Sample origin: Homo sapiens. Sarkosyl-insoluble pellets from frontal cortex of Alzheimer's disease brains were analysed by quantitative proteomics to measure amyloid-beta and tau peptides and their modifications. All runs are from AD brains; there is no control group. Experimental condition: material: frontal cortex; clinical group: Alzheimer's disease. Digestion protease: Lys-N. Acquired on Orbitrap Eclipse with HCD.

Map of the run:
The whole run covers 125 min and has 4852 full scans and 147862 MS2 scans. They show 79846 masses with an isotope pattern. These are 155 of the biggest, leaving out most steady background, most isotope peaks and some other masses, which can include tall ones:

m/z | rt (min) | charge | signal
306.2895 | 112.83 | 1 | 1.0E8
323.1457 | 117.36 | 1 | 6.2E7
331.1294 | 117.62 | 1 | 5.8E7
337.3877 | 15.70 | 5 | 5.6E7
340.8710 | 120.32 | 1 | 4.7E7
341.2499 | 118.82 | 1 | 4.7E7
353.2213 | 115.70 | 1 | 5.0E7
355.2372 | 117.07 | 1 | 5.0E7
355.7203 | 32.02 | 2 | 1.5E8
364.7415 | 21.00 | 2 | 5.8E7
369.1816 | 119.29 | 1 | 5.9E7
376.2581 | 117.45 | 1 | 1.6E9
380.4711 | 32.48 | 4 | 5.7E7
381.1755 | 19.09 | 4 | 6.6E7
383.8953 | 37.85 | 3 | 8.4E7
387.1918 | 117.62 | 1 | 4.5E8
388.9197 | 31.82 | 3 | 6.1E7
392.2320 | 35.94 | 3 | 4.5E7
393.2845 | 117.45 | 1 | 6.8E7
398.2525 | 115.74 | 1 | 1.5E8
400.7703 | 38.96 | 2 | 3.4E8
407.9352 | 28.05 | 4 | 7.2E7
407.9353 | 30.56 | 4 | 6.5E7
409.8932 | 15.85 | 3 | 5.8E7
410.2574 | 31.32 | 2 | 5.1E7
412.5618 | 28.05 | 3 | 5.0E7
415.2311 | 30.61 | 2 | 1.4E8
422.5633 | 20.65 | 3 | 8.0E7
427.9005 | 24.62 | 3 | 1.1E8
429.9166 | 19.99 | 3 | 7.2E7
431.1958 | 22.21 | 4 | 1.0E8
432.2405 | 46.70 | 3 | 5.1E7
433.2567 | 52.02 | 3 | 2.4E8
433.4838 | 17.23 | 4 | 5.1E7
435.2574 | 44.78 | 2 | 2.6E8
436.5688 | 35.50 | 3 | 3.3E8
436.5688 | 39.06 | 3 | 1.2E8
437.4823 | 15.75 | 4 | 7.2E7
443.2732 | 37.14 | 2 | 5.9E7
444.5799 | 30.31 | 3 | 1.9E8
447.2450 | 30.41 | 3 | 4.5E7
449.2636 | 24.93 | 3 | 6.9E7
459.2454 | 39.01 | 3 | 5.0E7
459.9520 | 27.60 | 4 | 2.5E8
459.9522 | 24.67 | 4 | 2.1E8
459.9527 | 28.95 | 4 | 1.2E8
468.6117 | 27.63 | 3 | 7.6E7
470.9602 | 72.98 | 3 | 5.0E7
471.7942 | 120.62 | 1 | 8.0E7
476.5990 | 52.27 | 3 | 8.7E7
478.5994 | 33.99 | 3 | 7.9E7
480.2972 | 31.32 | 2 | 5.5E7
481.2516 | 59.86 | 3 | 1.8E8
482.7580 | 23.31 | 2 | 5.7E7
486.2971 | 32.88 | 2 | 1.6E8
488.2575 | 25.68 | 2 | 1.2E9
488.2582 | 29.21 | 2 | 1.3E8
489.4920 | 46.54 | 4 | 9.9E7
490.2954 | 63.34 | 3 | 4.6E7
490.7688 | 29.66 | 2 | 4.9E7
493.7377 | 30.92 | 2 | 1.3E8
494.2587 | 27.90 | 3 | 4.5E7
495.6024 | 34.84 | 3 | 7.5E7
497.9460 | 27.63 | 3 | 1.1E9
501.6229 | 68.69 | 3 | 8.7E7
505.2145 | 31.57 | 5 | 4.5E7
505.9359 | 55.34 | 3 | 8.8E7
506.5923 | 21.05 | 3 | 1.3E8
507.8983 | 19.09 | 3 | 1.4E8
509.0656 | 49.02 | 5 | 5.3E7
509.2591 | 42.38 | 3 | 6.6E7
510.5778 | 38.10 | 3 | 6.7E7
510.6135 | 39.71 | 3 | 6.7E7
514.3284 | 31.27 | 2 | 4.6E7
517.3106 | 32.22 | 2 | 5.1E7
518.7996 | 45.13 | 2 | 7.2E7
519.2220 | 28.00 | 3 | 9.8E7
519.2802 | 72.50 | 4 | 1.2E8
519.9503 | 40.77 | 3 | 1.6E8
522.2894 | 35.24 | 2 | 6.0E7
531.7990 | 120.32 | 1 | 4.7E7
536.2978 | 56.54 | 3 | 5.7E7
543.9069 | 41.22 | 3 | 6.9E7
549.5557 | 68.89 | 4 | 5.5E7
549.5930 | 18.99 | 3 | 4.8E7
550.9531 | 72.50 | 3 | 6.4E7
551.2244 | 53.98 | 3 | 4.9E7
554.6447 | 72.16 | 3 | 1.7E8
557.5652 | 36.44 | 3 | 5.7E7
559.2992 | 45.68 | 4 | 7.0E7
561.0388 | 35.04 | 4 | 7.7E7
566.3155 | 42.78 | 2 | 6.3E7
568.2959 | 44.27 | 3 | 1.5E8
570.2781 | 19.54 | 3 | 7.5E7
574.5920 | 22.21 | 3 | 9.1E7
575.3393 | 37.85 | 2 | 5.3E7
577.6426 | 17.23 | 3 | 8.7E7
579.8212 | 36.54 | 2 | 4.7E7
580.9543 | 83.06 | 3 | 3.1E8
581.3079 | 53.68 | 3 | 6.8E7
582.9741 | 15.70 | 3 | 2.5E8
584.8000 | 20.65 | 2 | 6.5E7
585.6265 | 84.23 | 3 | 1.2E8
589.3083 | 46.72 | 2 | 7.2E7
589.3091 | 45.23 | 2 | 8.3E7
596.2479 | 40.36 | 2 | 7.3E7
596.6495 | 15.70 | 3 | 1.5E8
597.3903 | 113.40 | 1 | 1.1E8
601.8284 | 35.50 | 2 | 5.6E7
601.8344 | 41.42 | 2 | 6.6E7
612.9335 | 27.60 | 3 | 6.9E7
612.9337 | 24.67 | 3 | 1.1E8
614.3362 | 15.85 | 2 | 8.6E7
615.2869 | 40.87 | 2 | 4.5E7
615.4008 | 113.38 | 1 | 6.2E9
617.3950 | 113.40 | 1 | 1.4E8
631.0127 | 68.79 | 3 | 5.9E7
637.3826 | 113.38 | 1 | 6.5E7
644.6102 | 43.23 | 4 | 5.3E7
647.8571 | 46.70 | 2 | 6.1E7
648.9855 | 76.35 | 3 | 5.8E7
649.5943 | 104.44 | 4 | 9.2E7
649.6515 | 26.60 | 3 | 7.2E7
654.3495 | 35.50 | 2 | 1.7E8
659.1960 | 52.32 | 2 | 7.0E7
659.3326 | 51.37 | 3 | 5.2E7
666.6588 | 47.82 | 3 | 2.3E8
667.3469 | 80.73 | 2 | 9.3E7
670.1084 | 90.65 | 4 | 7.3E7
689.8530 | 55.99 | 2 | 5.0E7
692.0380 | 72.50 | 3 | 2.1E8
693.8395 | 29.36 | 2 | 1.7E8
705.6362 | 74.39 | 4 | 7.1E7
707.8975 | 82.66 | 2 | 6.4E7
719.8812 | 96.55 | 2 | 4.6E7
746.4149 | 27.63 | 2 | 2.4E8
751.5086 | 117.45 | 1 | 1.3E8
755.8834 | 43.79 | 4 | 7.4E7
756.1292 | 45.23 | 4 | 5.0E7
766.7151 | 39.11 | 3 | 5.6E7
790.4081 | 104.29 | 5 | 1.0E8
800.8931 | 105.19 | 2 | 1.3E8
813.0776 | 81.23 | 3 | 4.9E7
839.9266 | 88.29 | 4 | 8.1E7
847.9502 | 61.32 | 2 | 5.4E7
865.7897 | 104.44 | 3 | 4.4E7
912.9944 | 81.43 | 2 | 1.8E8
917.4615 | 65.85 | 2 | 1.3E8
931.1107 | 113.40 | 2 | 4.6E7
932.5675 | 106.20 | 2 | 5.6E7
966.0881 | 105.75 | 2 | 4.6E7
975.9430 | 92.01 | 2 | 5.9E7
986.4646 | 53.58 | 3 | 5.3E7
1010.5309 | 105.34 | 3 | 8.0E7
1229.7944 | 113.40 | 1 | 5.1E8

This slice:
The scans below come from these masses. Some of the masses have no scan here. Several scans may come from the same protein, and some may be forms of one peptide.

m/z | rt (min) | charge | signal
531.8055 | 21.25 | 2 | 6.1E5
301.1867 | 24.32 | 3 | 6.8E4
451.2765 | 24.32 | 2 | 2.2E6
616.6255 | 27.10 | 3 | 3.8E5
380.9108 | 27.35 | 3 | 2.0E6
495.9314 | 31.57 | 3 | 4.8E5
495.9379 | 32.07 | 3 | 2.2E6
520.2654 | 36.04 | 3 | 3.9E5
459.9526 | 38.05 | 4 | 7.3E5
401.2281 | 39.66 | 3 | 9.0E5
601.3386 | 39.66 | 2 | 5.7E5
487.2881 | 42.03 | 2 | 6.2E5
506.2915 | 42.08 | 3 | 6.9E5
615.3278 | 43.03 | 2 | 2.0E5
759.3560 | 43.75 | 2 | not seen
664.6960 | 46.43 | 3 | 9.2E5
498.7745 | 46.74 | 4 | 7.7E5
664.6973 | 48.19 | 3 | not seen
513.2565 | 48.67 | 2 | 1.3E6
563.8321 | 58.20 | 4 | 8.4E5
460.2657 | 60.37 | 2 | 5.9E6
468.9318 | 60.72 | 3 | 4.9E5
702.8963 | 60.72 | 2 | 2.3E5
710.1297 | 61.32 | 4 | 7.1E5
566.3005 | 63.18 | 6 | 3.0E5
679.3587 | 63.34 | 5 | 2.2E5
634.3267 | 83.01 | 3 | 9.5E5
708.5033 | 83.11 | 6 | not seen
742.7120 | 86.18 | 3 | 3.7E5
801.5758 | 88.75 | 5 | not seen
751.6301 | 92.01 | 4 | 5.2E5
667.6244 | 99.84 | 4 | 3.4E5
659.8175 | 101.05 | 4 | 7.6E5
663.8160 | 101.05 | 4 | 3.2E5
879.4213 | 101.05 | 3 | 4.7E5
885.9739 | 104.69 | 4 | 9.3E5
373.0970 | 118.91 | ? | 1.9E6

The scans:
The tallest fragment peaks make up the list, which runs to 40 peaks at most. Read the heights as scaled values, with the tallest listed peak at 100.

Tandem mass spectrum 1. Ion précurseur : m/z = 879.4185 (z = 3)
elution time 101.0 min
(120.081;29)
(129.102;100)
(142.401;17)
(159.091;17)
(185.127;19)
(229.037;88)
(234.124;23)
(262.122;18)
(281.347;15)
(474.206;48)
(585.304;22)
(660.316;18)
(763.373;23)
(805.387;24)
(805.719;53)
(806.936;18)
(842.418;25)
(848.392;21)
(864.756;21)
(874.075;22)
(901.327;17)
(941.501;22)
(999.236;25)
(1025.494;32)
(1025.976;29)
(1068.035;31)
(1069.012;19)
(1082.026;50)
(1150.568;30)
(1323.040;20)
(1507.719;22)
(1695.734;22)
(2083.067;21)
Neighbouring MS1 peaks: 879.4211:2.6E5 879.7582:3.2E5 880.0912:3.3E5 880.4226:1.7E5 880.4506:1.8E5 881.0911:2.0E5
Call: KNINDAWVC[+57.0215]TNDMFRLALHNFG [strong]
Source protein: Nuclear transport factor 2 (NUTF2, P61970)
Matched peaks: 474.206 y_4 | 848.392 y_14++ | 585.304 b_5 | 842.418 b_7 | 941.501 b_8 | 1025.494 b_17++ | 1082.026 b_18++ | 1150.568 b_19++ | 120.081 Imm-F | 159.091 Imm-W

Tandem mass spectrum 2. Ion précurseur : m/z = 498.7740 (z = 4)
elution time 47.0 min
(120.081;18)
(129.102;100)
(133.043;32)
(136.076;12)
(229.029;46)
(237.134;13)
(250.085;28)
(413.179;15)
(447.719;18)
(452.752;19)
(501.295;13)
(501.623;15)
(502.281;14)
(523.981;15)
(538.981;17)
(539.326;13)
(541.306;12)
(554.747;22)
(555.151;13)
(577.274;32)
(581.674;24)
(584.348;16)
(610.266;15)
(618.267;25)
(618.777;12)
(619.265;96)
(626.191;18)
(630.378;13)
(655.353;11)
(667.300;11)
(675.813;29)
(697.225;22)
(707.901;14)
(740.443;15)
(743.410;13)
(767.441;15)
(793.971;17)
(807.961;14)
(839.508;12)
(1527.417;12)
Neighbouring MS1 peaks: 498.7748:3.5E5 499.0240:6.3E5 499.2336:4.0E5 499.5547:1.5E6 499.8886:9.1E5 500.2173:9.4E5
Call: KTVSTLHHVLQRTIQC[+57.0215]A [strong]
Source protein: Pyridoxal kinase (PDXK, O00764)
Matched peaks: 250.085 y_2 | 630.378 b_6 | 767.441 b_7 | 452.752 b_8++ | 502.281 b_9++ | 501.295 b_13+++ | 807.961 b_14++ | 538.981 b_14+++ | 581.674 b_15+++ | 133.043 Imm-C(cam)

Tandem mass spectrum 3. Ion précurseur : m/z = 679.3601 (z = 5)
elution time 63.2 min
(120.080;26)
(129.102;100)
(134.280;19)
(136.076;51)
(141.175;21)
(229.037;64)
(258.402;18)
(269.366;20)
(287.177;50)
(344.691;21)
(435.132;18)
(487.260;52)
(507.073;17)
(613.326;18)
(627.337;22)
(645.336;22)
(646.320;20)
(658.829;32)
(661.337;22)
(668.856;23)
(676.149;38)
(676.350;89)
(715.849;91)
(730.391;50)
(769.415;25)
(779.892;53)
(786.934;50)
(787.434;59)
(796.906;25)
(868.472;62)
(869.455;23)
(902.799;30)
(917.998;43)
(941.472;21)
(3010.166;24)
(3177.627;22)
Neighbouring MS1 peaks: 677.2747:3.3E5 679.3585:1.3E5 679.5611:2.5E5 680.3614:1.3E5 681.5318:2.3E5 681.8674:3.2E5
Call: KQDRITRYQGVNLYVKNLDDGIDDERLR [strong]
Source protein: Polyadenylate-binding protein 1 (PABPC1, P11940)
Matched peaks: 287.177 y_4++ | 344.691 y_5++ | 487.260 y_8++ | 658.829 y_11++ | 715.849 y_12++ | 779.892 y_13++ | 645.336 y_16+++ | 730.391 b_12++ | 786.934 b_13++ | 868.472 b_14++ | 917.998 b_15++ | 120.080 b_2-H2O++ | 136.076 Imm-Y | 787.434 b_13++ M+1

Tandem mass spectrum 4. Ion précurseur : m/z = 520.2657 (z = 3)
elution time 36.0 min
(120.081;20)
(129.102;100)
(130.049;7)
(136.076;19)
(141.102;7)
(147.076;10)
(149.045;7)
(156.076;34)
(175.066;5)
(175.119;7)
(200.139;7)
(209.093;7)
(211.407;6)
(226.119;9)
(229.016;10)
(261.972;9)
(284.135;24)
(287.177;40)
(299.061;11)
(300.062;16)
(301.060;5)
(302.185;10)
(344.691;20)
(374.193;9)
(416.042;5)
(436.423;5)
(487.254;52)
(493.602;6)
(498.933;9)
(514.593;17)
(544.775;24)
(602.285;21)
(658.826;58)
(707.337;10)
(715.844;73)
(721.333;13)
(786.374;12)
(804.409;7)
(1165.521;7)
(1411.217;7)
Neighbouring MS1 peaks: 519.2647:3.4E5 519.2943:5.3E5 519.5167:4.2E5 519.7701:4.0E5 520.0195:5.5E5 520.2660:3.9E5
Relative to scan 3, the neutral mass is about 1833.99 Da lighter. Recurring here: that scan's y_4++, y_5++, y_8++, y_11++ and y_12++.
Call: KNLDDGIDDERLR [very strong]
Source protein: Polyadenylate-binding protein 1 (PABPC1, P11940) (or a close relative)
Matched peaks: 175.119 y_1 | 287.177 y_4++ | 344.691 y_5++ | 487.254 y_8++ | 544.775 y_9++ | 602.285 y_10++ | 658.826 y_11++ | 715.844 y_12++ | 786.374 y_6-NH3 | 707.337 y_12-NH3++ | 226.119 b_2-NH3 | 514.593 precursor-NH3+++

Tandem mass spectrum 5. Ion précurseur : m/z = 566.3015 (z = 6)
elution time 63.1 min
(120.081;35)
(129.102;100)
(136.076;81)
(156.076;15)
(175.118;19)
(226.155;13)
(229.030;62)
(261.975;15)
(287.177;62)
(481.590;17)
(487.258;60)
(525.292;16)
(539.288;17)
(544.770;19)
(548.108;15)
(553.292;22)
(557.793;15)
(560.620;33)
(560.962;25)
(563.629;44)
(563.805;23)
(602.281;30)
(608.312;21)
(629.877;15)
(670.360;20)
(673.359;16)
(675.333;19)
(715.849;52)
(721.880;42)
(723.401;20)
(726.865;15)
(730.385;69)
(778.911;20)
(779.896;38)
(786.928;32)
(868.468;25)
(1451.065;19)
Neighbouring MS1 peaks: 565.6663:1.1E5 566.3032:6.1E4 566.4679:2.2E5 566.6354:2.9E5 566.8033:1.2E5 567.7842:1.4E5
The same neutral mass as scan 3, at another charge and at about the same time. The peaks in common include that scan's b_12++, b_13++, b_14++, y_4++, y_8++, y_12++ and y_13++.
Call: KQDRITRYQGVNLYVKNLDDGIDDERLR [strong]
Source protein: Polyadenylate-binding protein 1 (PABPC1, P11940)
Matched peaks: 175.118 y_1 | 287.177 y_4++ | 487.258 y_8++ | 544.770 y_9++ | 602.281 y_10++ | 715.849 y_12++ | 779.896 y_13++ | 553.292 y_14+++ | 673.359 b_11++ | 730.385 b_12++ | 786.928 b_13++ | 868.468 b_14++ | 670.360 y_5-H2O | 120.081 b_2-H2O++ | 721.880 b_12-NH3++ | 136.076 Imm-Y

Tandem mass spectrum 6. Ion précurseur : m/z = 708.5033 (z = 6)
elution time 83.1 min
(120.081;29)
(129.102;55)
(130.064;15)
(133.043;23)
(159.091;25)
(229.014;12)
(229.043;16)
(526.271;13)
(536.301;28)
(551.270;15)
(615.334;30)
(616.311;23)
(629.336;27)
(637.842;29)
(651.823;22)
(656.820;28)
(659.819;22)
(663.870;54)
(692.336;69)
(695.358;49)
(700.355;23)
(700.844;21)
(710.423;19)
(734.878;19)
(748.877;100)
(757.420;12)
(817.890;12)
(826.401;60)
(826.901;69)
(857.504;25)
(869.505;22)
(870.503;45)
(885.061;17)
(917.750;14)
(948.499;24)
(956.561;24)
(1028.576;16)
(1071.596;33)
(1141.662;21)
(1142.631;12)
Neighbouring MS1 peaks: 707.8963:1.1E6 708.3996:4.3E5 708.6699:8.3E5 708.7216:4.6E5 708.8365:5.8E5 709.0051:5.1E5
Call: KC[+57.0215]DPDAARAIVDALPPPC[+57.0215]ESAC[+57.0215]TVPTDVDKWFHHQKN [weak]
Source protein: Inorganic pyrophosphatase (PPA1, Q15181), if the peptide is right
Matched peaks: 526.271 y_4 | 826.401 y_13++ | 551.270 y_13+++ | 885.061 y_22+++ | 656.820 b_12++ | 692.336 b_13++ | 748.877 b_14++ | 817.890 y_13-NH3++ | 120.081 Imm-F | 133.043 Imm-C(cam) | 159.091 Imm-W | 826.901 y_13++ M+1

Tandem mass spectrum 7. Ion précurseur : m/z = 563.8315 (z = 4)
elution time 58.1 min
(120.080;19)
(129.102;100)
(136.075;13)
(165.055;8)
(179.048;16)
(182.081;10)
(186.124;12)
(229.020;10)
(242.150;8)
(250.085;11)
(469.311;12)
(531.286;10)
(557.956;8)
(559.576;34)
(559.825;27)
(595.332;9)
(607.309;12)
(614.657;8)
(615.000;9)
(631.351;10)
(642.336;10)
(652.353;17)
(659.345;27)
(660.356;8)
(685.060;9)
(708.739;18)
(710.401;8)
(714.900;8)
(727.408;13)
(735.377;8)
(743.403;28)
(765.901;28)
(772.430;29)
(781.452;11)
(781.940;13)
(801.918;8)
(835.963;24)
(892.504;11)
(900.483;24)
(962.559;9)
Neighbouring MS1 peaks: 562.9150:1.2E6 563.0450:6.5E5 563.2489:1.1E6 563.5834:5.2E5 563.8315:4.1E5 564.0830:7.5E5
Call: KAGLVIGKGGETIKQLQERAGV [strong]
Source protein: Far upstream element-binding protein 2 (KHSRP, Q92945) (or a close relative)
Matched peaks: 531.286 y_5 | 659.345 y_6 | 772.430 y_7 | 900.483 y_8 | 714.900 y_13++ | 743.403 y_14++ | 835.963 y_16++ | 892.504 y_17++ | 595.332 y_17+++ | 685.060 y_20+++ | 708.739 y_21+++ | 469.311 b_5 | 120.080 b_3-H2O++ | 559.576 precursor-NH3++++ | 242.150 int(AGL) | 559.825 precursor-NH3++++ M+1

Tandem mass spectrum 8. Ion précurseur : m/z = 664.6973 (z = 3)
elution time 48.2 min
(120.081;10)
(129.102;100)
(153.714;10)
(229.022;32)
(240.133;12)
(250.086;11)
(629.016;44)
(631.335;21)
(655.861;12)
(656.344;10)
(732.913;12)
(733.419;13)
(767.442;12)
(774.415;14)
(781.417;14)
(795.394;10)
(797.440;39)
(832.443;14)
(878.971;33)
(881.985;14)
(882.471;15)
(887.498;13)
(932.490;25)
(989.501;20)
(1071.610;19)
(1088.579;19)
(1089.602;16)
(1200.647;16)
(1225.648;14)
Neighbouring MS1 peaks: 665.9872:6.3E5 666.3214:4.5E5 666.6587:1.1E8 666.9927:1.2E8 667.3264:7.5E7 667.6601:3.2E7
Call: KTVSTLHHVLQRTIQC[+57.0215]A [strong]
Source protein: Pyridoxal kinase (PDXK, O00764)
Matched peaks: 250.086 y_2 | 989.501 y_8 | 1088.579 y_9 | 1225.648 y_10 | 832.443 y_14++ | 881.985 y_15++ | 932.490 y_16++ | 767.442 b_7

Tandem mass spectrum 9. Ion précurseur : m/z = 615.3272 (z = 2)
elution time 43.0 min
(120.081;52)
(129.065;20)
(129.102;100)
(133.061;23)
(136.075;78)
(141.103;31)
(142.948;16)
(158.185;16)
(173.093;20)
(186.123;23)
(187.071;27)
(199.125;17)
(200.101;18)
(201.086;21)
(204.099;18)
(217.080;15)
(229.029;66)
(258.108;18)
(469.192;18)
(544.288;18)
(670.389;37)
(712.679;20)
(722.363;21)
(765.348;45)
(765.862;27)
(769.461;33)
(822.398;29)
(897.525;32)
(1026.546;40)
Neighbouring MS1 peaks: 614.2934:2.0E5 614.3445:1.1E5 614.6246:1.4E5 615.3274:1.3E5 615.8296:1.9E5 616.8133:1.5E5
Call: KQSVLNVAGEAGG [strong]
Source protein: Sodium-dependent neutral amino acid transporter SLC6A17 (SLC6A17, Q9H1V8)
Matched peaks: 133.061 y_2 | 204.099 y_3 | 670.389 b_6 | 769.461 b_7 | 897.525 b_9 | 258.108 int(AGE)

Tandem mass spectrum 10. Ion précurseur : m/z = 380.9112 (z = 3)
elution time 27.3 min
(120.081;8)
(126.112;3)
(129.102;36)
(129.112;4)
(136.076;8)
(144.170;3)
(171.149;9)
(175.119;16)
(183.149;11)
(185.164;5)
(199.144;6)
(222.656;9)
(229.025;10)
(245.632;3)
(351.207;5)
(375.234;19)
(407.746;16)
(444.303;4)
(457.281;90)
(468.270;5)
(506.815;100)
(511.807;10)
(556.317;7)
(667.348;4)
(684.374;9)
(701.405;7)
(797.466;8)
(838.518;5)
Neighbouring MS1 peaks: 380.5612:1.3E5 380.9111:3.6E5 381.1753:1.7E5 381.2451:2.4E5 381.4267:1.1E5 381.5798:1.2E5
Call: KVVLQELRR [very strong]
Source protein: Ubiquitin-conjugating enzyme E2 variant 1 (UBE2V1, Q13404) (or a close relative)
Matched peaks: 175.119 y_1 | 444.303 y_3 | 222.656 y_3++ | 701.405 y_5 | 351.207 y_5++ | 407.746 y_6++ | 457.281 y_7++ | 506.815 y_8++ | 556.317 y_4-NH3 | 684.374 y_5-NH3 | 797.466 y_6-NH3 | 375.234 precursor-NH3+++ | 171.149 int(VV-CO) | 199.144 int(VV) | 129.112 Imm-R

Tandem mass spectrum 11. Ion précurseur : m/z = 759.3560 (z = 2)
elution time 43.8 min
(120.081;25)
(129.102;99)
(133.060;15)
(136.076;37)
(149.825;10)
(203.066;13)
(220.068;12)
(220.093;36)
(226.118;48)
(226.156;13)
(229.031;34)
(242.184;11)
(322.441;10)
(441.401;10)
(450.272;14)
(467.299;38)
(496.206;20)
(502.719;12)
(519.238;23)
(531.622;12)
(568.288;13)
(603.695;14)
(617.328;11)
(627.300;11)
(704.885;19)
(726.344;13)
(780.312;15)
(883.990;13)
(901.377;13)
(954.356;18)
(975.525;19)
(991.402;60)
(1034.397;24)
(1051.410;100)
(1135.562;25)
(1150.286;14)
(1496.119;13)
Call: KLPQPPEGQC[+57.0215]YSN [very strong]
Source protein: Ubiquitin-conjugating enzyme E2 variant 1 (UBE2V1, Q13404)
Matched peaks: 133.060 y_1 | 220.093 y_2 | 954.356 y_8 | 1051.410 y_9 | 242.184 b_2 | 467.299 b_4 | 975.525 b_9 | 1135.562 b_10 | 568.288 b_10++ | 203.066 y_2-NH3 | 1034.397 y_9-NH3 | 450.272 b_4-NH3 | 226.118 int(PQ) | 136.076 Imm-Y

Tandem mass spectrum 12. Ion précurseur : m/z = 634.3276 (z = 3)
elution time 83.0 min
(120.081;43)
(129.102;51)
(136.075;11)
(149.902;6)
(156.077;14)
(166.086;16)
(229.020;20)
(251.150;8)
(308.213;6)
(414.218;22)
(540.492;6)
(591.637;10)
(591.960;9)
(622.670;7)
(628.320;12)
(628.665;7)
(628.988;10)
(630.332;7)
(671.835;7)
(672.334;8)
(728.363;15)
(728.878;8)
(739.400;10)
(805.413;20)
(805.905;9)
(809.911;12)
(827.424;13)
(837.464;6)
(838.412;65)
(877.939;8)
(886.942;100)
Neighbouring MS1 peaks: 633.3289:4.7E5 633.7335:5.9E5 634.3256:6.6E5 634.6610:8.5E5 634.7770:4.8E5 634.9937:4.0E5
Call: KPGYLEATVDWFRRY [strong]
Source protein: Inorganic pyrophosphatase (PPA1, Q15181)
Matched peaks: 827.424 y_5 | 414.218 y_5++ | 671.835 y_10++ | 728.363 y_11++ | 809.911 y_12++ | 838.412 y_13++ | 886.942 y_14++ | 877.939 y_14-H2O++ | 628.320 precursor-H2O+++ | 628.665 precursor-NH3+++ | 120.081 Imm-F | 136.075 Imm-Y | 672.334 y_10++ M+1

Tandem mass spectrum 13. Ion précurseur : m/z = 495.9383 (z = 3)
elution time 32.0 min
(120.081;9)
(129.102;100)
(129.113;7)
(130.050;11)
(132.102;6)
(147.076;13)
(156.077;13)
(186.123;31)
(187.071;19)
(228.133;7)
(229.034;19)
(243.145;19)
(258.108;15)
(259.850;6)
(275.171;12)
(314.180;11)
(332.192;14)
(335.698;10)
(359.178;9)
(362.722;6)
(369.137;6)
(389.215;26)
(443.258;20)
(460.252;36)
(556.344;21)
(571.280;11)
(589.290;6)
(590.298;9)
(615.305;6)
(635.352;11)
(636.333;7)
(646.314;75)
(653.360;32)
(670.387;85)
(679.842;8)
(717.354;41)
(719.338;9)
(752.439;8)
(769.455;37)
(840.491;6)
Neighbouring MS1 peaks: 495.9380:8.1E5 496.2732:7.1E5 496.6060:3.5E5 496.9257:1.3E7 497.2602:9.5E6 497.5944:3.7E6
Compared with scan 9, this peptide measures about 256.15 Da heavier. Shared peaks include scan 9's b_6 and b_7. Moved by the same mass: scan 9's y_2 to 389.215 (y_4 here), y_3 to 460.252 (y_5 here).
Call: KQSVLNVAGEAGGKQ [very strong]
Source protein: Sodium-dependent neutral amino acid transporter SLC6A17 (SLC6A17, Q9H1V8)
Matched peaks: 147.076 y_1 | 275.171 y_2 | 332.192 y_3 | 389.215 y_4 | 460.252 y_5 | 589.290 y_6 | 646.314 y_7 | 717.354 y_8 | 359.178 y_8++ | 443.258 b_4 | 556.344 b_5 | 670.387 b_6 | 335.698 b_6++ | 769.455 b_7 | 840.491 b_8 | 130.050 y_1-NH3 | 314.180 y_3-H2O | 571.280 y_6-H2O | 653.360 b_6-NH3 | 186.123 int(GK) | 187.071 int(GE) | 228.133 int(LN) | 243.145 int(GGK) | 258.108 int(AGE)

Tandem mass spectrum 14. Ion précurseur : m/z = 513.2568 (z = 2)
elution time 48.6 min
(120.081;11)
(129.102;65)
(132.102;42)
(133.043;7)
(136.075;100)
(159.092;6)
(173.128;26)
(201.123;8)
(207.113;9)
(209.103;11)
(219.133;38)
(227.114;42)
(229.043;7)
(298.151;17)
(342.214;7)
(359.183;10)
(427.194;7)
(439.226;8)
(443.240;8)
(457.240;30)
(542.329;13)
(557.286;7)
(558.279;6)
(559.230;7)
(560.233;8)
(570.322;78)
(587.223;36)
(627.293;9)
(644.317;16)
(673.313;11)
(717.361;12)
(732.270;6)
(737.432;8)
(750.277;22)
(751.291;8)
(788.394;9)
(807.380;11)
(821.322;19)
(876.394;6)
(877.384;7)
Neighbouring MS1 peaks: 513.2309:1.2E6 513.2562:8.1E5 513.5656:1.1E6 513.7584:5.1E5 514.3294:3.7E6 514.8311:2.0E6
Call: KWQNSYSI [very strong]
Source protein: Ubiquitin-conjugating enzyme E2 variant 1 (UBE2V1, Q13404) (or a close relative)
Matched peaks: 132.102 y_1 | 219.133 y_2 | 443.240 b_3 | 557.286 b_4 | 644.317 b_5 | 807.380 b_6 | 201.123 y_2-H2O | 298.151 b_2-NH3 | 627.293 b_5-NH3 | 876.394 b_7-H2O | 877.384 b_7-NH3 | 136.075 Imm-Y | 159.092 Imm-W
Probable co-eluting peptide: KAAADLM[+15.9949]AYC[+57.0215]EAHA (3+), giving 227.114 y_2 | 342.214 b_4 | 427.194 y_4 | 457.240 b_5 | 570.322 b_6 | 587.223 y_5 | 717.361 b_7 | 788.394 b_8 | 821.322 y_7

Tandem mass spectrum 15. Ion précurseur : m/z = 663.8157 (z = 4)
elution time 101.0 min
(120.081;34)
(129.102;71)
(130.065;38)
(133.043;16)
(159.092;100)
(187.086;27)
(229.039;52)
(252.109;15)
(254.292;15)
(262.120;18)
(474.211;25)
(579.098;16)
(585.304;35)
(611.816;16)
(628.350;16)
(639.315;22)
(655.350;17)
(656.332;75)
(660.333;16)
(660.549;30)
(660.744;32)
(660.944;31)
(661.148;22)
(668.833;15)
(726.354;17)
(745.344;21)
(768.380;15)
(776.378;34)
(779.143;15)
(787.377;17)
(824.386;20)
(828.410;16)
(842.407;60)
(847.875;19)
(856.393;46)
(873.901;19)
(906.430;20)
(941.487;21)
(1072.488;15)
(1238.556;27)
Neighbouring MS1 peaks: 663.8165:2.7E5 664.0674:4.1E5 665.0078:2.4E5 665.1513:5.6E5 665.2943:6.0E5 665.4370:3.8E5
Against scan 1, the neutral mass is about 16.00 Da heavier. Shared peaks include scan 1's b_5, b_7, b_8 and y_4. Shifted by that mass, divided by the ion's charge: that scan's y_14++ to 856.393.
Call: KNINDAWVC[+57.0215]TNDM[+15.9949]FRLALHNFG [strong]
Source protein: Nuclear transport factor 2 (NUTF2, P61970)
Matched peaks: 474.211 y_4 | 668.833 y_11++ | 776.378 y_13++ | 856.393 y_14++ | 585.304 b_5 | 656.332 b_6 | 842.407 b_7 | 941.487 b_8 | 847.875 y_14-NH3++ | 639.315 b_6-NH3 | 252.109 int(HN) | 262.120 int(NF) | 120.081 Imm-F | 133.043 Imm-C(cam) | 159.092 Imm-W

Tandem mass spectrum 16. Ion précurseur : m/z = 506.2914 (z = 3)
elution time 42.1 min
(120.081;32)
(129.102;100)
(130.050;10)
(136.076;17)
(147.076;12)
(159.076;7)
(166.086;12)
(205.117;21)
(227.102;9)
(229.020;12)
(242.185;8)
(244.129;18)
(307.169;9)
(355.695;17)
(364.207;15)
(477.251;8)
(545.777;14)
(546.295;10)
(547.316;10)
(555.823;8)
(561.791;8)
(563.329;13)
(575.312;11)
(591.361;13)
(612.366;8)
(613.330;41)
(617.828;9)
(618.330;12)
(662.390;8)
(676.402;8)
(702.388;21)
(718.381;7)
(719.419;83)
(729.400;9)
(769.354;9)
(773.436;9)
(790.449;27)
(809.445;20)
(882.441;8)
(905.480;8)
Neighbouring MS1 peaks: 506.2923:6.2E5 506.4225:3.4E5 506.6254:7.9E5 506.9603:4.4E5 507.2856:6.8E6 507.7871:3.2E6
Call: KKIQNDAGVRIQF [very strong]
Source protein: Far upstream element-binding protein 2 (KHSRP, Q92945) (or a close relative)
Matched peaks: 166.086 y_1 | 563.329 y_4 | 662.390 y_5 | 719.419 y_6 | 790.449 y_7 | 905.480 y_8 | 129.102 b_2++ | 364.207 b_6++ | 555.823 b_10++ | 612.366 b_11++ | 702.388 y_6-NH3 | 773.436 y_7-NH3 | 355.695 b_6-NH3++ | 242.185 int(KI) | 120.081 Imm-F

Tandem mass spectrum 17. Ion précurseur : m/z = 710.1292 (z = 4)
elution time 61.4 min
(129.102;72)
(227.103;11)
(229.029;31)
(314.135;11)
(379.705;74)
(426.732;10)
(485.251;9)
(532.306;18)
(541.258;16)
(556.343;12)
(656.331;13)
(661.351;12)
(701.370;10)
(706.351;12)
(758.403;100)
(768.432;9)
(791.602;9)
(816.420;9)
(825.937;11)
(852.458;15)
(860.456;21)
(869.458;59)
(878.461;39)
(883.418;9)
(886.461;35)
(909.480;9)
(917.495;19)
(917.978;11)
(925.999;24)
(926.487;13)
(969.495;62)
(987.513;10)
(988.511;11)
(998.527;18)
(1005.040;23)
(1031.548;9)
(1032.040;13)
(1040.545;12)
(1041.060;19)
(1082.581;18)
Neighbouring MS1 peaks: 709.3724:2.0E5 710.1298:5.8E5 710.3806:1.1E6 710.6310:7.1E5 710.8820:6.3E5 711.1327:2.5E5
Call: KVQISPDSGGLPERSVSLTGAPESVQKA [strong]
Source protein: Far upstream element-binding protein 2 (KHSRP, Q92945)
Matched peaks: 532.306 y_5 | 661.351 y_6 | 758.403 y_7 | 379.705 y_7++ | 886.461 y_9 | 987.513 y_10 | 878.461 y_17++ | 556.343 b_5 | 768.432 b_7 | 969.495 b_10 | 485.251 b_10++ | 1082.581 b_11 | 825.937 b_16++ | 869.458 b_17++ | 925.999 b_18++ | 1005.040 b_20++ | 1040.545 b_21++ | 926.487 y_18-NH3++ | 860.456 b_17-H2O++ | 917.495 b_18-NH3++ | 1031.548 b_21-H2O++ | 1032.040 b_21-NH3++ | 227.103 int(PE) | 314.135 int(PES) | 541.258 int(PESVQ) | 656.331 int(PERSVS) | 988.511 y_10 M+1

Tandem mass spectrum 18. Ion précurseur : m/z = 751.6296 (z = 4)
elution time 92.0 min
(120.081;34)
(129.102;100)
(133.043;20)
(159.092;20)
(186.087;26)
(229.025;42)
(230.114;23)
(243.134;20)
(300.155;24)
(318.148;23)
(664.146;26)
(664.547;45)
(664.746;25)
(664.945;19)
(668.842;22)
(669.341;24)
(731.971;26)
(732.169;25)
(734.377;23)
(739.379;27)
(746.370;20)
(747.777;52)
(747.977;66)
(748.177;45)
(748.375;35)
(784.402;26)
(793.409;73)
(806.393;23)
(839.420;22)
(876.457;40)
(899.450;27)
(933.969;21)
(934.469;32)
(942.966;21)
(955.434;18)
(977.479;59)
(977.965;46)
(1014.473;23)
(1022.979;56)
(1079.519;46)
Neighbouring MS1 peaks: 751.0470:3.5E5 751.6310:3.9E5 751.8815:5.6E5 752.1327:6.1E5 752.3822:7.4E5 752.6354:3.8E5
Call: KIQHSITAQDHQPTPDSC[+57.0215]IISMVVGQL [weak]
Source protein: Nuclear transport factor 2 (NUTF2, P61970), if the peptide is right
Matched peaks: 793.409 b_14++ | 899.450 b_16++ | 942.966 b_17++ | 1022.979 b_18++ | 1079.519 b_19++ | 243.134 y_2-NH3 | 300.155 y_3-NH3 | 734.377 b_13-NH3++ | 784.402 b_14-H2O++ | 933.969 b_17-H2O++ | 1014.473 b_18-NH3++ | 318.148 int(SMV) | 133.043 Imm-C(cam) | 934.469 b_17-H2O++ M+1

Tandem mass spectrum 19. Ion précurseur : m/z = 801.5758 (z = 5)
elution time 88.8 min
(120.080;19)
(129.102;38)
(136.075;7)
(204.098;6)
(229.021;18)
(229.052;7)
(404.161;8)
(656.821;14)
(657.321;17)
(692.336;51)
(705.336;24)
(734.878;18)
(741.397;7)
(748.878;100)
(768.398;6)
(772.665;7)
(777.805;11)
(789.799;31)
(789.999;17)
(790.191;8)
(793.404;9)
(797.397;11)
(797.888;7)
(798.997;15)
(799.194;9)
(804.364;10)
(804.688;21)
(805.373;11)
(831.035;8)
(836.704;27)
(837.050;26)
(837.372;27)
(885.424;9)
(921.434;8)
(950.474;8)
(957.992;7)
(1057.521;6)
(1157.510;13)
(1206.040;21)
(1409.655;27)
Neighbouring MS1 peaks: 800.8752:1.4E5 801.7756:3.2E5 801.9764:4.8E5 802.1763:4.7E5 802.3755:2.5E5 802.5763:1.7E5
Call: KC[+57.0215]DPDAARAIVDALPPPC[+57.0215]ESAC[+57.0215]TVPTDVDKWFHHQ [weak]
Source protein: Inorganic pyrophosphatase (PPA1, Q15181), if the peptide is right
Matched peaks: 1409.655 y_11 | 705.336 y_11++ | 885.424 y_14++ | 1157.510 y_19++ | 1206.040 y_20++ | 804.364 y_20+++ | 836.704 y_21+++ | 404.161 b_3 | 656.821 b_12++ | 692.336 b_13++ | 748.878 b_14++ | 797.397 b_15++ | 120.080 Imm-F | 657.321 b_12++ M+1

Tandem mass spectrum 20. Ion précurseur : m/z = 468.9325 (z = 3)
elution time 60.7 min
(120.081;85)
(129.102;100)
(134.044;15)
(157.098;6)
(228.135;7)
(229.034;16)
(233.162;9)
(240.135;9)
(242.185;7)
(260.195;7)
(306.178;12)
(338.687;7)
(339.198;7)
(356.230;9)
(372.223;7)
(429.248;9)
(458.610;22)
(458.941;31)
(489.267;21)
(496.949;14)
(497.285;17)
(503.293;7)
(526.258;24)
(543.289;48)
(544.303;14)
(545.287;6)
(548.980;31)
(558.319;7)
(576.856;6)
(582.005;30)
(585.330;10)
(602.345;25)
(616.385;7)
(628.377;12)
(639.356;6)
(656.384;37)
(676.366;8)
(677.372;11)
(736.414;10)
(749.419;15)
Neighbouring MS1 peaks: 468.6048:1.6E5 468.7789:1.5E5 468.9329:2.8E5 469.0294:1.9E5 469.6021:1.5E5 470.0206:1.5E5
Call: KSGVGNIFIKNLD [very strong]
Source protein: Polyadenylate-binding protein 1 (PABPC1, P11940) (or a close relative)
Matched peaks: 134.044 y_1 | 489.267 y_4 | 602.345 y_5 | 749.419 y_6 | 372.223 b_4 | 429.248 b_5 | 543.289 b_6 | 656.384 b_7 | 585.330 y_5-NH3 | 558.319 y_10-NH3++ | 526.258 b_6-NH3 | 639.356 b_7-NH3 | 628.377 a_7 | 129.102 int(GV-CO) | 157.098 int(GV) | 228.135 int(NI) | 242.185 int(IK) | 356.230 int(IKN) | 120.081 Imm-F

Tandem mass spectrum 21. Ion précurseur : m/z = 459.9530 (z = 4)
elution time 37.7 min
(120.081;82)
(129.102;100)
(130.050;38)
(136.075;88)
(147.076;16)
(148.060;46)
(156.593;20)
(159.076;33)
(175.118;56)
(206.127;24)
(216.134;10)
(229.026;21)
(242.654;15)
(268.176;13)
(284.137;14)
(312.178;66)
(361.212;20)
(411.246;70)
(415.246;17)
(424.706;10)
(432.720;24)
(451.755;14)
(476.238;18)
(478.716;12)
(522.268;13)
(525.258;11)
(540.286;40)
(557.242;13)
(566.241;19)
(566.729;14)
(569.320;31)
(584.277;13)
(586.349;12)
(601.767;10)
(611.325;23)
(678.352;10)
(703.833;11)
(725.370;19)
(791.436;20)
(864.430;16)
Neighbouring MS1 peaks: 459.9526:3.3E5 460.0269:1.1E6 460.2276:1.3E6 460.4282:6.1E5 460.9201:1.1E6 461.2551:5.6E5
Call: no confident match
Several fragments fit a peptide of similar m/z: KRFPGYDSESKEFNAEVHR (5+), giving 175.118 y_1 | 312.178 y_2 | 411.246 y_3 | 540.286 y_4 | 586.349 b_5 | 611.325 y_5 | 725.370 y_6 | 864.430 b_7

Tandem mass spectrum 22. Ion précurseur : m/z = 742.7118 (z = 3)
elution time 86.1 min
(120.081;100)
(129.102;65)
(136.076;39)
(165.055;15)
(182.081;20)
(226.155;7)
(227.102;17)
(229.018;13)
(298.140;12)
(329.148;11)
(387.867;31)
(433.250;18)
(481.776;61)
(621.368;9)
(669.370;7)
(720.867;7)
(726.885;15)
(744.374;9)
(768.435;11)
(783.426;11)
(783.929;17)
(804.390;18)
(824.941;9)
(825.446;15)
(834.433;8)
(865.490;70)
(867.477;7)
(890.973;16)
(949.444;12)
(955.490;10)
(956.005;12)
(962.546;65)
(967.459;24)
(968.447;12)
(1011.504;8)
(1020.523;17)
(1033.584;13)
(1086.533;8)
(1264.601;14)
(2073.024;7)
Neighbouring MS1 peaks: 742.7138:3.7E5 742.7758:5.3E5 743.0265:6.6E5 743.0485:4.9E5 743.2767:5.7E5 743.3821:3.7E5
Call: KIEC[+47.9847]GPKYPEAPPFVRFVT [very weak]
Source protein: Ubiquitin-conjugating enzyme E2 variant 1 (UBE2V1, Q13404), if the peptide is right
Matched peaks: 621.368 y_5 | 768.435 y_6 | 865.490 y_7 | 433.250 y_7++ | 962.546 y_8 | 481.776 y_8++ | 1033.584 y_9 | 804.390 b_7 | 967.459 b_8 | 1264.601 b_11 | 949.444 b_8-H2O | 226.155 int(PK) | 227.102 int(PE) | 298.140 int(PEA) | 120.081 Imm-F | 136.076 Imm-Y

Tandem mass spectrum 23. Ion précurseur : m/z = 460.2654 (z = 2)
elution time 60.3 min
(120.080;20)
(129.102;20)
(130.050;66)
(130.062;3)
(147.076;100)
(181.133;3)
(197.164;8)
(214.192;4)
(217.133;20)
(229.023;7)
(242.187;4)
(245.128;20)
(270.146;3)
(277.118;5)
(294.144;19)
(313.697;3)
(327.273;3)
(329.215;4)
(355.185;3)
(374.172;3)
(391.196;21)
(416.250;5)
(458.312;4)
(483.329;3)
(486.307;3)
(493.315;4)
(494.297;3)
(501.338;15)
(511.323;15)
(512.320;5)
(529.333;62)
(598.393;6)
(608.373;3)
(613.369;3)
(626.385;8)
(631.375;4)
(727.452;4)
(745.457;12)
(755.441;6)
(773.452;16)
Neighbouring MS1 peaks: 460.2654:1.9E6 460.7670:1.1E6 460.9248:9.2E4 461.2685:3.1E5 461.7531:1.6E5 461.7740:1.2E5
Call: KLSSLPFQ [very strong]
Source protein: Nuclear transport factor 2 (NUTF2, P61970)
Matched peaks: 147.076 y_1 | 294.144 y_2 | 391.196 y_3 | 242.187 b_2 | 329.215 b_3 | 416.250 b_4 | 529.333 b_5 | 626.385 b_6 | 313.697 b_6++ | 773.452 b_7 | 130.050 y_1-NH3 | 277.118 y_2-NH3 | 374.172 y_3-NH3 | 511.323 b_5-H2O | 608.373 b_6-H2O | 755.441 b_7-H2O | 214.192 a_2 | 501.338 a_5 | 598.393 a_6 | 745.457 a_7 | 217.133 int(PF-CO) | 245.128 int(PF) | 120.080 Imm-F

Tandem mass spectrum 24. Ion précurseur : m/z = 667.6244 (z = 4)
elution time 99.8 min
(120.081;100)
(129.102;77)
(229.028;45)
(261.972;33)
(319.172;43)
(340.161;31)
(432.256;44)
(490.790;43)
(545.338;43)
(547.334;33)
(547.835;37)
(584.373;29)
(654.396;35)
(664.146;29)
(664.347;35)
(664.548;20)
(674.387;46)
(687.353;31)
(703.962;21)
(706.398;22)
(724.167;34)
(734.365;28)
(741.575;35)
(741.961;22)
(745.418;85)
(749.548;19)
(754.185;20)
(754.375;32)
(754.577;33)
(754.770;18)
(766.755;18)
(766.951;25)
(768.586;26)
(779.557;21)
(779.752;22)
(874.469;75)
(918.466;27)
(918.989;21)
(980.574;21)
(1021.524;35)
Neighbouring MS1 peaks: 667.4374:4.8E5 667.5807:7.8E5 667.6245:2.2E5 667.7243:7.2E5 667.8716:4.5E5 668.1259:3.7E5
Call: KEKVVPLADIITPNQFEAELLSGR [strong]
Source protein: Pyridoxal kinase (PDXK, O00764)
Matched peaks: 319.172 y_3 | 432.256 y_4 | 545.338 y_5 | 674.387 y_6 | 745.418 y_7 | 874.469 y_8 | 1021.524 y_9 | 584.373 b_5 | 980.574 b_9 | 490.790 b_9++ | 547.334 b_10++ | 654.396 b_12++ | 340.161 int(PNQ) | 120.081 Imm-F | 547.835 b_10++ M+1

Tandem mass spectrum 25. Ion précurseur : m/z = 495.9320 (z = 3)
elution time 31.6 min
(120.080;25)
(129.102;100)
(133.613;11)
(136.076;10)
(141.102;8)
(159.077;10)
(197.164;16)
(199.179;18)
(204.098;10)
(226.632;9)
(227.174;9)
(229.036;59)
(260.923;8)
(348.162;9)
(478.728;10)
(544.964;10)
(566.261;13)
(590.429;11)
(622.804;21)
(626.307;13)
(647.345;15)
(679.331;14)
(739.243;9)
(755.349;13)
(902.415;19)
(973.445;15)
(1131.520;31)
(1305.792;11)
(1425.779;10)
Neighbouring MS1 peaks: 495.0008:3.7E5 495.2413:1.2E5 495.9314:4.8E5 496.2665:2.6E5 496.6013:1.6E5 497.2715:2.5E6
Call: KIISAAFEERHNA [very strong]
Source protein: Vacuolar protein sorting-associated protein 33A (VPS33A, Q96AX1)
Matched peaks: 204.098 y_2 | 626.307 y_5 | 755.349 y_6 | 902.415 y_7 | 973.445 y_8 | 1131.520 y_10 | 566.261 y_10++ | 622.804 y_11++ | 120.080 Imm-F

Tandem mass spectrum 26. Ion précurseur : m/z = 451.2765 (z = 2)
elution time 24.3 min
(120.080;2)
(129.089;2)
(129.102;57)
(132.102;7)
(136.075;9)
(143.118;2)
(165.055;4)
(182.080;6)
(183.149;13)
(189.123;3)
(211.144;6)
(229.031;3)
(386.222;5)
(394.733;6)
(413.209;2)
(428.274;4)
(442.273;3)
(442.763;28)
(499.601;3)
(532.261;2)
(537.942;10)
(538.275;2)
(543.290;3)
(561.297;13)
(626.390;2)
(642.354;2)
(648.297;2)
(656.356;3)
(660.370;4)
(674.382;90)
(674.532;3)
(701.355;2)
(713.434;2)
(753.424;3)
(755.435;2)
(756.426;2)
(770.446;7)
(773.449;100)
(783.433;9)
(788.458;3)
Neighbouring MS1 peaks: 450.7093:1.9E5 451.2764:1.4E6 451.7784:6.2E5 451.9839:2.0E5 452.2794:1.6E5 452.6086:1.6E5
Call: KVLRESGL [very strong]
Source protein: Flavin reductase (NADPH) (BLVRB, P30043)
Matched peaks: 132.102 y_1 | 189.123 y_2 | 561.297 y_5 | 674.382 y_6 | 773.449 y_7 | 626.390 b_5 | 713.434 b_6 | 770.446 b_7 | 543.290 y_5-H2O | 755.435 y_7-H2O | 756.426 y_7-NH3 | 211.144 b_2-NH3 | 753.424 b_7-NH3 | 442.273 precursor-H2O++ | 442.763 precursor-NH3++

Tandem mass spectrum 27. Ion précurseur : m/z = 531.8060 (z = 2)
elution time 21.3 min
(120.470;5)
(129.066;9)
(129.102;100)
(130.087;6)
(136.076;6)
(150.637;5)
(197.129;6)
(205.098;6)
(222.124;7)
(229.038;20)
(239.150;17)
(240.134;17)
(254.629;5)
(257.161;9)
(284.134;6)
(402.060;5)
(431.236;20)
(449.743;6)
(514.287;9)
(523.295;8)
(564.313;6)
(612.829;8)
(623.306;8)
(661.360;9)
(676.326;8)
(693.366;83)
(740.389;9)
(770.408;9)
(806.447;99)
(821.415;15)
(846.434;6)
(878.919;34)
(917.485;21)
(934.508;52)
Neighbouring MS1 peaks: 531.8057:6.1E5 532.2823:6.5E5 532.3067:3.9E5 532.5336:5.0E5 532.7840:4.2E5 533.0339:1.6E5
Call: KQIYVGRAQ [strong]
Source protein: Polyadenylate-binding protein 1 (PABPC1, P11940) (or a close relative)
Matched peaks: 431.236 y_4 | 693.366 y_6 | 806.447 y_7 | 934.508 y_8 | 257.161 b_2 | 129.066 y_1-H2O | 917.485 y_8-NH3 | 239.150 b_2-H2O | 240.134 b_2-NH3 | 523.295 precursor-NH3++ | 136.076 Imm-Y

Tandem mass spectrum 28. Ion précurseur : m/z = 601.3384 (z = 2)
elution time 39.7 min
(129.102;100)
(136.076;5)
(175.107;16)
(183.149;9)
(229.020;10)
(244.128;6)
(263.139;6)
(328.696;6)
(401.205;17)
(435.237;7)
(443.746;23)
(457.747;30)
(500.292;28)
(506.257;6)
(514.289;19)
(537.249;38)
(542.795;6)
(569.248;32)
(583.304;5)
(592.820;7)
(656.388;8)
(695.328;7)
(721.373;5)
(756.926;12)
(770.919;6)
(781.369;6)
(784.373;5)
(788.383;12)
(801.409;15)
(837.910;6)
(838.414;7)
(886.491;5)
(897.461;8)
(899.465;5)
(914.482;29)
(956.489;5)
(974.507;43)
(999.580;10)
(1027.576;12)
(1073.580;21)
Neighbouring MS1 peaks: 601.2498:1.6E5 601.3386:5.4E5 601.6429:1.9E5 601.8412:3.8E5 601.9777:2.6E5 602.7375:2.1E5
Call: KVC[+57.0215]ARGEIIGV [very strong]
Source protein: Inorganic pyrophosphatase (PPA1, Q15181)
Matched peaks: 175.107 y_2 | 974.507 y_9 | 1073.580 y_10 | 801.409 b_7 | 401.205 b_7++ | 914.482 b_8 | 457.747 b_8++ | 1027.576 b_9 | 514.289 b_9++ | 542.795 b_10++ | 956.489 y_9-H2O | 784.373 b_7-NH3 | 897.461 b_8-NH3 | 886.491 a_8 | 999.580 a_9 | 592.820 precursor-NH3++

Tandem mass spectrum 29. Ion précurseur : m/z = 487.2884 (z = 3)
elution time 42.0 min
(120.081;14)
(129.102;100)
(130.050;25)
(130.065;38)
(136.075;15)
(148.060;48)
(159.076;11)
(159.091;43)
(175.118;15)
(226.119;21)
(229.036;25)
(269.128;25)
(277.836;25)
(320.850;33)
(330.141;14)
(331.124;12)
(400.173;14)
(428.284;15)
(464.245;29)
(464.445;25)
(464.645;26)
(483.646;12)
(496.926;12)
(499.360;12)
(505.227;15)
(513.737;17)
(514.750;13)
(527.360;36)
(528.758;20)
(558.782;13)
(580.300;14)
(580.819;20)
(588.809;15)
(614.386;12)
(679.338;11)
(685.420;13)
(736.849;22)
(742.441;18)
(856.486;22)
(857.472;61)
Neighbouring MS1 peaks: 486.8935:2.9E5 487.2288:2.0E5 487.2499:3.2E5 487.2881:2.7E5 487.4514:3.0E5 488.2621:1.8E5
Call: unknown

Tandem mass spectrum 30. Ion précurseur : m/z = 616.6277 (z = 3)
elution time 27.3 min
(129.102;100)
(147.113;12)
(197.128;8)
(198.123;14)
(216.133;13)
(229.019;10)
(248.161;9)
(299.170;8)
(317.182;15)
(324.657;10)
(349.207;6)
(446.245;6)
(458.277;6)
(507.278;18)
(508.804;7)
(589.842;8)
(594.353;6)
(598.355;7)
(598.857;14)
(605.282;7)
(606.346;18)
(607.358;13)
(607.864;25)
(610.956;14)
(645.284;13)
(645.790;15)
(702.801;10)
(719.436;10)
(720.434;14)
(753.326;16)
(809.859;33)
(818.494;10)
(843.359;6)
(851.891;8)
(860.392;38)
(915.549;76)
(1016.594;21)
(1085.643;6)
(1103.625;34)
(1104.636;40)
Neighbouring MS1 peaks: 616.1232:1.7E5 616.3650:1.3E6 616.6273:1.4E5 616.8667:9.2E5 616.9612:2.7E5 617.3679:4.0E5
Call: KTLTDEVNSPDSDRRD [strong]
Source protein: SWI/SNF complex subunit SMARCC2 (SMARCC2, Q8TAQ2)
Matched peaks: 446.245 y_3 | 324.657 y_5++ | 860.392 y_7 | 645.284 y_11++ | 702.801 y_12++ | 753.326 y_13++ | 809.859 y_14++ | 843.359 y_7-NH3 | 851.891 y_15-NH3++ | 610.956 precursor-NH3+++ | 645.790 y_11++ M+1

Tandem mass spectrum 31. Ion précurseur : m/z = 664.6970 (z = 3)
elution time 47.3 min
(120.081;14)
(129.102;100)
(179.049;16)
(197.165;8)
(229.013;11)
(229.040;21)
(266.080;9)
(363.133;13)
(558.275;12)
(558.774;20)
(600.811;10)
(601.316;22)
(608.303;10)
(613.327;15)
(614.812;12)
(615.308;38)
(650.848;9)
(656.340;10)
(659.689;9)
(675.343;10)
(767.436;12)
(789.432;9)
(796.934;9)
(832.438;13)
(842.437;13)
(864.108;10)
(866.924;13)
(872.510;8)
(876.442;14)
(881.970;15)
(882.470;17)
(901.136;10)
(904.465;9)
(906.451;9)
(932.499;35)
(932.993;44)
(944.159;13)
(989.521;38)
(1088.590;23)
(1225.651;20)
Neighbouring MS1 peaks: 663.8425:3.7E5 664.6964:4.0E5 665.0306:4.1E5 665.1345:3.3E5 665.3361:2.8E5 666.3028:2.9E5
The same precursor as scan 8. Recurring here: that scan's b_7, y_8, y_9, y_10, y_14++, y_15++ and y_16++.
Call: KTVSTLHHVLQRTIQC[+57.0215]A [strong]
Source protein: Pyridoxal kinase (PDXK, O00764)
Matched peaks: 876.442 y_7 | 989.521 y_8 | 1088.590 y_9 | 1225.651 y_10 | 613.327 y_10++ | 832.438 y_14++ | 881.970 y_15++ | 932.499 y_16++ | 767.436 b_7 | 882.470 y_15++ M+1 | 932.993 y_16++ M+1

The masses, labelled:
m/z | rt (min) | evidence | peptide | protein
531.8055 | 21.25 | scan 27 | KQIYVGRAQ | PABPC1 (or a close relative)
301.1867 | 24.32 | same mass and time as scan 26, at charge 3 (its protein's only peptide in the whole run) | KVLRESGL | BLVRB (rests on one peptide)
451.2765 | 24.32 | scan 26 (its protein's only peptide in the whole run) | KVLRESGL | BLVRB (rests on one peptide)
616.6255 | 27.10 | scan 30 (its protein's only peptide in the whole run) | KTLTDEVNSPDSDRRD | SMARCC2 (rests on one peptide)
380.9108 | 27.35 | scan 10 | KVVLQELRR | UBE2V1 (or a close relative)
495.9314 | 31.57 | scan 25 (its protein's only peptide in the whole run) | KIISAAFEERHNA | VPS33A (rests on one peptide)
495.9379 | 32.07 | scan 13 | KQSVLNVAGEAGGKQ | SLC6A17
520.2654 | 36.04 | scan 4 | KNLDDGIDDERLR | PABPC1 (or a close relative)
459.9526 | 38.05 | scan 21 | unlabelled | -
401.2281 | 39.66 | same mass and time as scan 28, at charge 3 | KVC[+57.0215]ARGEIIGV | PPA1
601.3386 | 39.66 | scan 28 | KVC[+57.0215]ARGEIIGV | PPA1
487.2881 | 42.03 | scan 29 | unlabelled | -
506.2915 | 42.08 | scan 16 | KKIQNDAGVRIQF | KHSRP (or a close relative)
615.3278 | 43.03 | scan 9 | KQSVLNVAGEAGG | SLC6A17
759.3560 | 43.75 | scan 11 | KLPQPPEGQC[+57.0215]YSN | UBE2V1
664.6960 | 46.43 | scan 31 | KTVSTLHHVLQRTIQC[+57.0215]A | PDXK
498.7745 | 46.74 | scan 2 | KTVSTLHHVLQRTIQC[+57.0215]A | PDXK
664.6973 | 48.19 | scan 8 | KTVSTLHHVLQRTIQC[+57.0215]A | PDXK
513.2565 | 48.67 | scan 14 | KWQNSYSI | UBE2V1 (or a close relative)
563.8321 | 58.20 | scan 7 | KAGLVIGKGGETIKQLQERAGV | KHSRP (or a close relative)
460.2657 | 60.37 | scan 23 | KLSSLPFQ | NUTF2
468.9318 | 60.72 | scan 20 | KSGVGNIFIKNLD | PABPC1 (or a close relative)
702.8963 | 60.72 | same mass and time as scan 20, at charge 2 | KSGVGNIFIKNLD | PABPC1 (or a close relative)
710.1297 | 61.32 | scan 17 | KVQISPDSGGLPERSVSLTGAPESVQKA | KHSRP
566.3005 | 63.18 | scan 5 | KQDRITRYQGVNLYVKNLDDGIDDERLR | PABPC1
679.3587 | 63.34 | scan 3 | KQDRITRYQGVNLYVKNLDDGIDDERLR | PABPC1
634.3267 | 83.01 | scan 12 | KPGYLEATVDWFRRY | PPA1
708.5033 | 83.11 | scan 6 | KC[+57.0215]DPDAARAIVDALPPPC[+57.0215]ESAC[+57.0215]TVPTDVDKWFHHQKN (uncertain) | PPA1, if the peptide is right
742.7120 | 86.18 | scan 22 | KIEC[+47.9847]GPKYPEAPPFVRFVT (only a guess) | UBE2V1, if the peptide is right
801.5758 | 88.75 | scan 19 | KC[+57.0215]DPDAARAIVDALPPPC[+57.0215]ESAC[+57.0215]TVPTDVDKWFHHQ (uncertain) | PPA1, if the peptide is right
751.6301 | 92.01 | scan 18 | KIQHSITAQDHQPTPDSC[+57.0215]IISMVVGQL (uncertain) | NUTF2, if the peptide is right
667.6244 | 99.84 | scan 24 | KEKVVPLADIITPNQFEAELLSGR | PDXK
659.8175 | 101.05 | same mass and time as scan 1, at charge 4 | KNINDAWVC[+57.0215]TNDMFRLALHNFG | NUTF2
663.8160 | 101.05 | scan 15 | KNINDAWVC[+57.0215]TNDM[+15.9949]FRLALHNFG | NUTF2
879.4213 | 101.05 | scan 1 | KNINDAWVC[+57.0215]TNDMFRLALHNFG | NUTF2
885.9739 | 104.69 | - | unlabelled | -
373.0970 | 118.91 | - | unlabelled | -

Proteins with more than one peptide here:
- Scans 1, 15 and 23: 2 peptides of Nuclear transport factor 2 (NUTF2, P61970). These scans cover residues 55-62 and 106-127 of its 127 residues. Scan 18 may belong here too.
- Scans 2, 8, 24 and 31: 2 peptides of Pyridoxal kinase (PDXK, O00764). These scans cover residues 137-160 and 258-274 of its 312 residues.
- Scans 3, 4, 5, 20 and 27: 4 peptides of Polyadenylate-binding protein 1 (PABPC1, P11940). These scans cover residues 95-107, 259-267 and 284-311 of its 636 residues. 3 of the peptides could also come from a close relative.
- Scans 7, 16 and 17: 3 peptides of Far upstream element-binding protein 2 (KHSRP, Q92945). These scans cover residues 177-204, 244-265 and 346-358 of its 711 residues. 2 of the peptides could also come from a close relative.
- Scans 9 and 13: 2 peptides of Sodium-dependent neutral amino acid transporter SLC6A17 (SLC6A17, Q9H1V8). These scans cover residues 34-48 of its 727 residues.
- Scans 10, 11 and 14: 3 peptides of Ubiquitin-conjugating enzyme E2 variant 1 (UBE2V1, Q13404). These scans cover residues 110-126 and 135-147 of its 147 residues. 2 of the peptides could also come from a close relative. Scan 22 may belong here too.
- Scans 12 and 28: 2 peptides of Inorganic pyrophosphatase (PPA1, Q15181). These scans cover residues 128-138 and 179-193 of its 289 residues. Scans 6 and 19 may belong here too.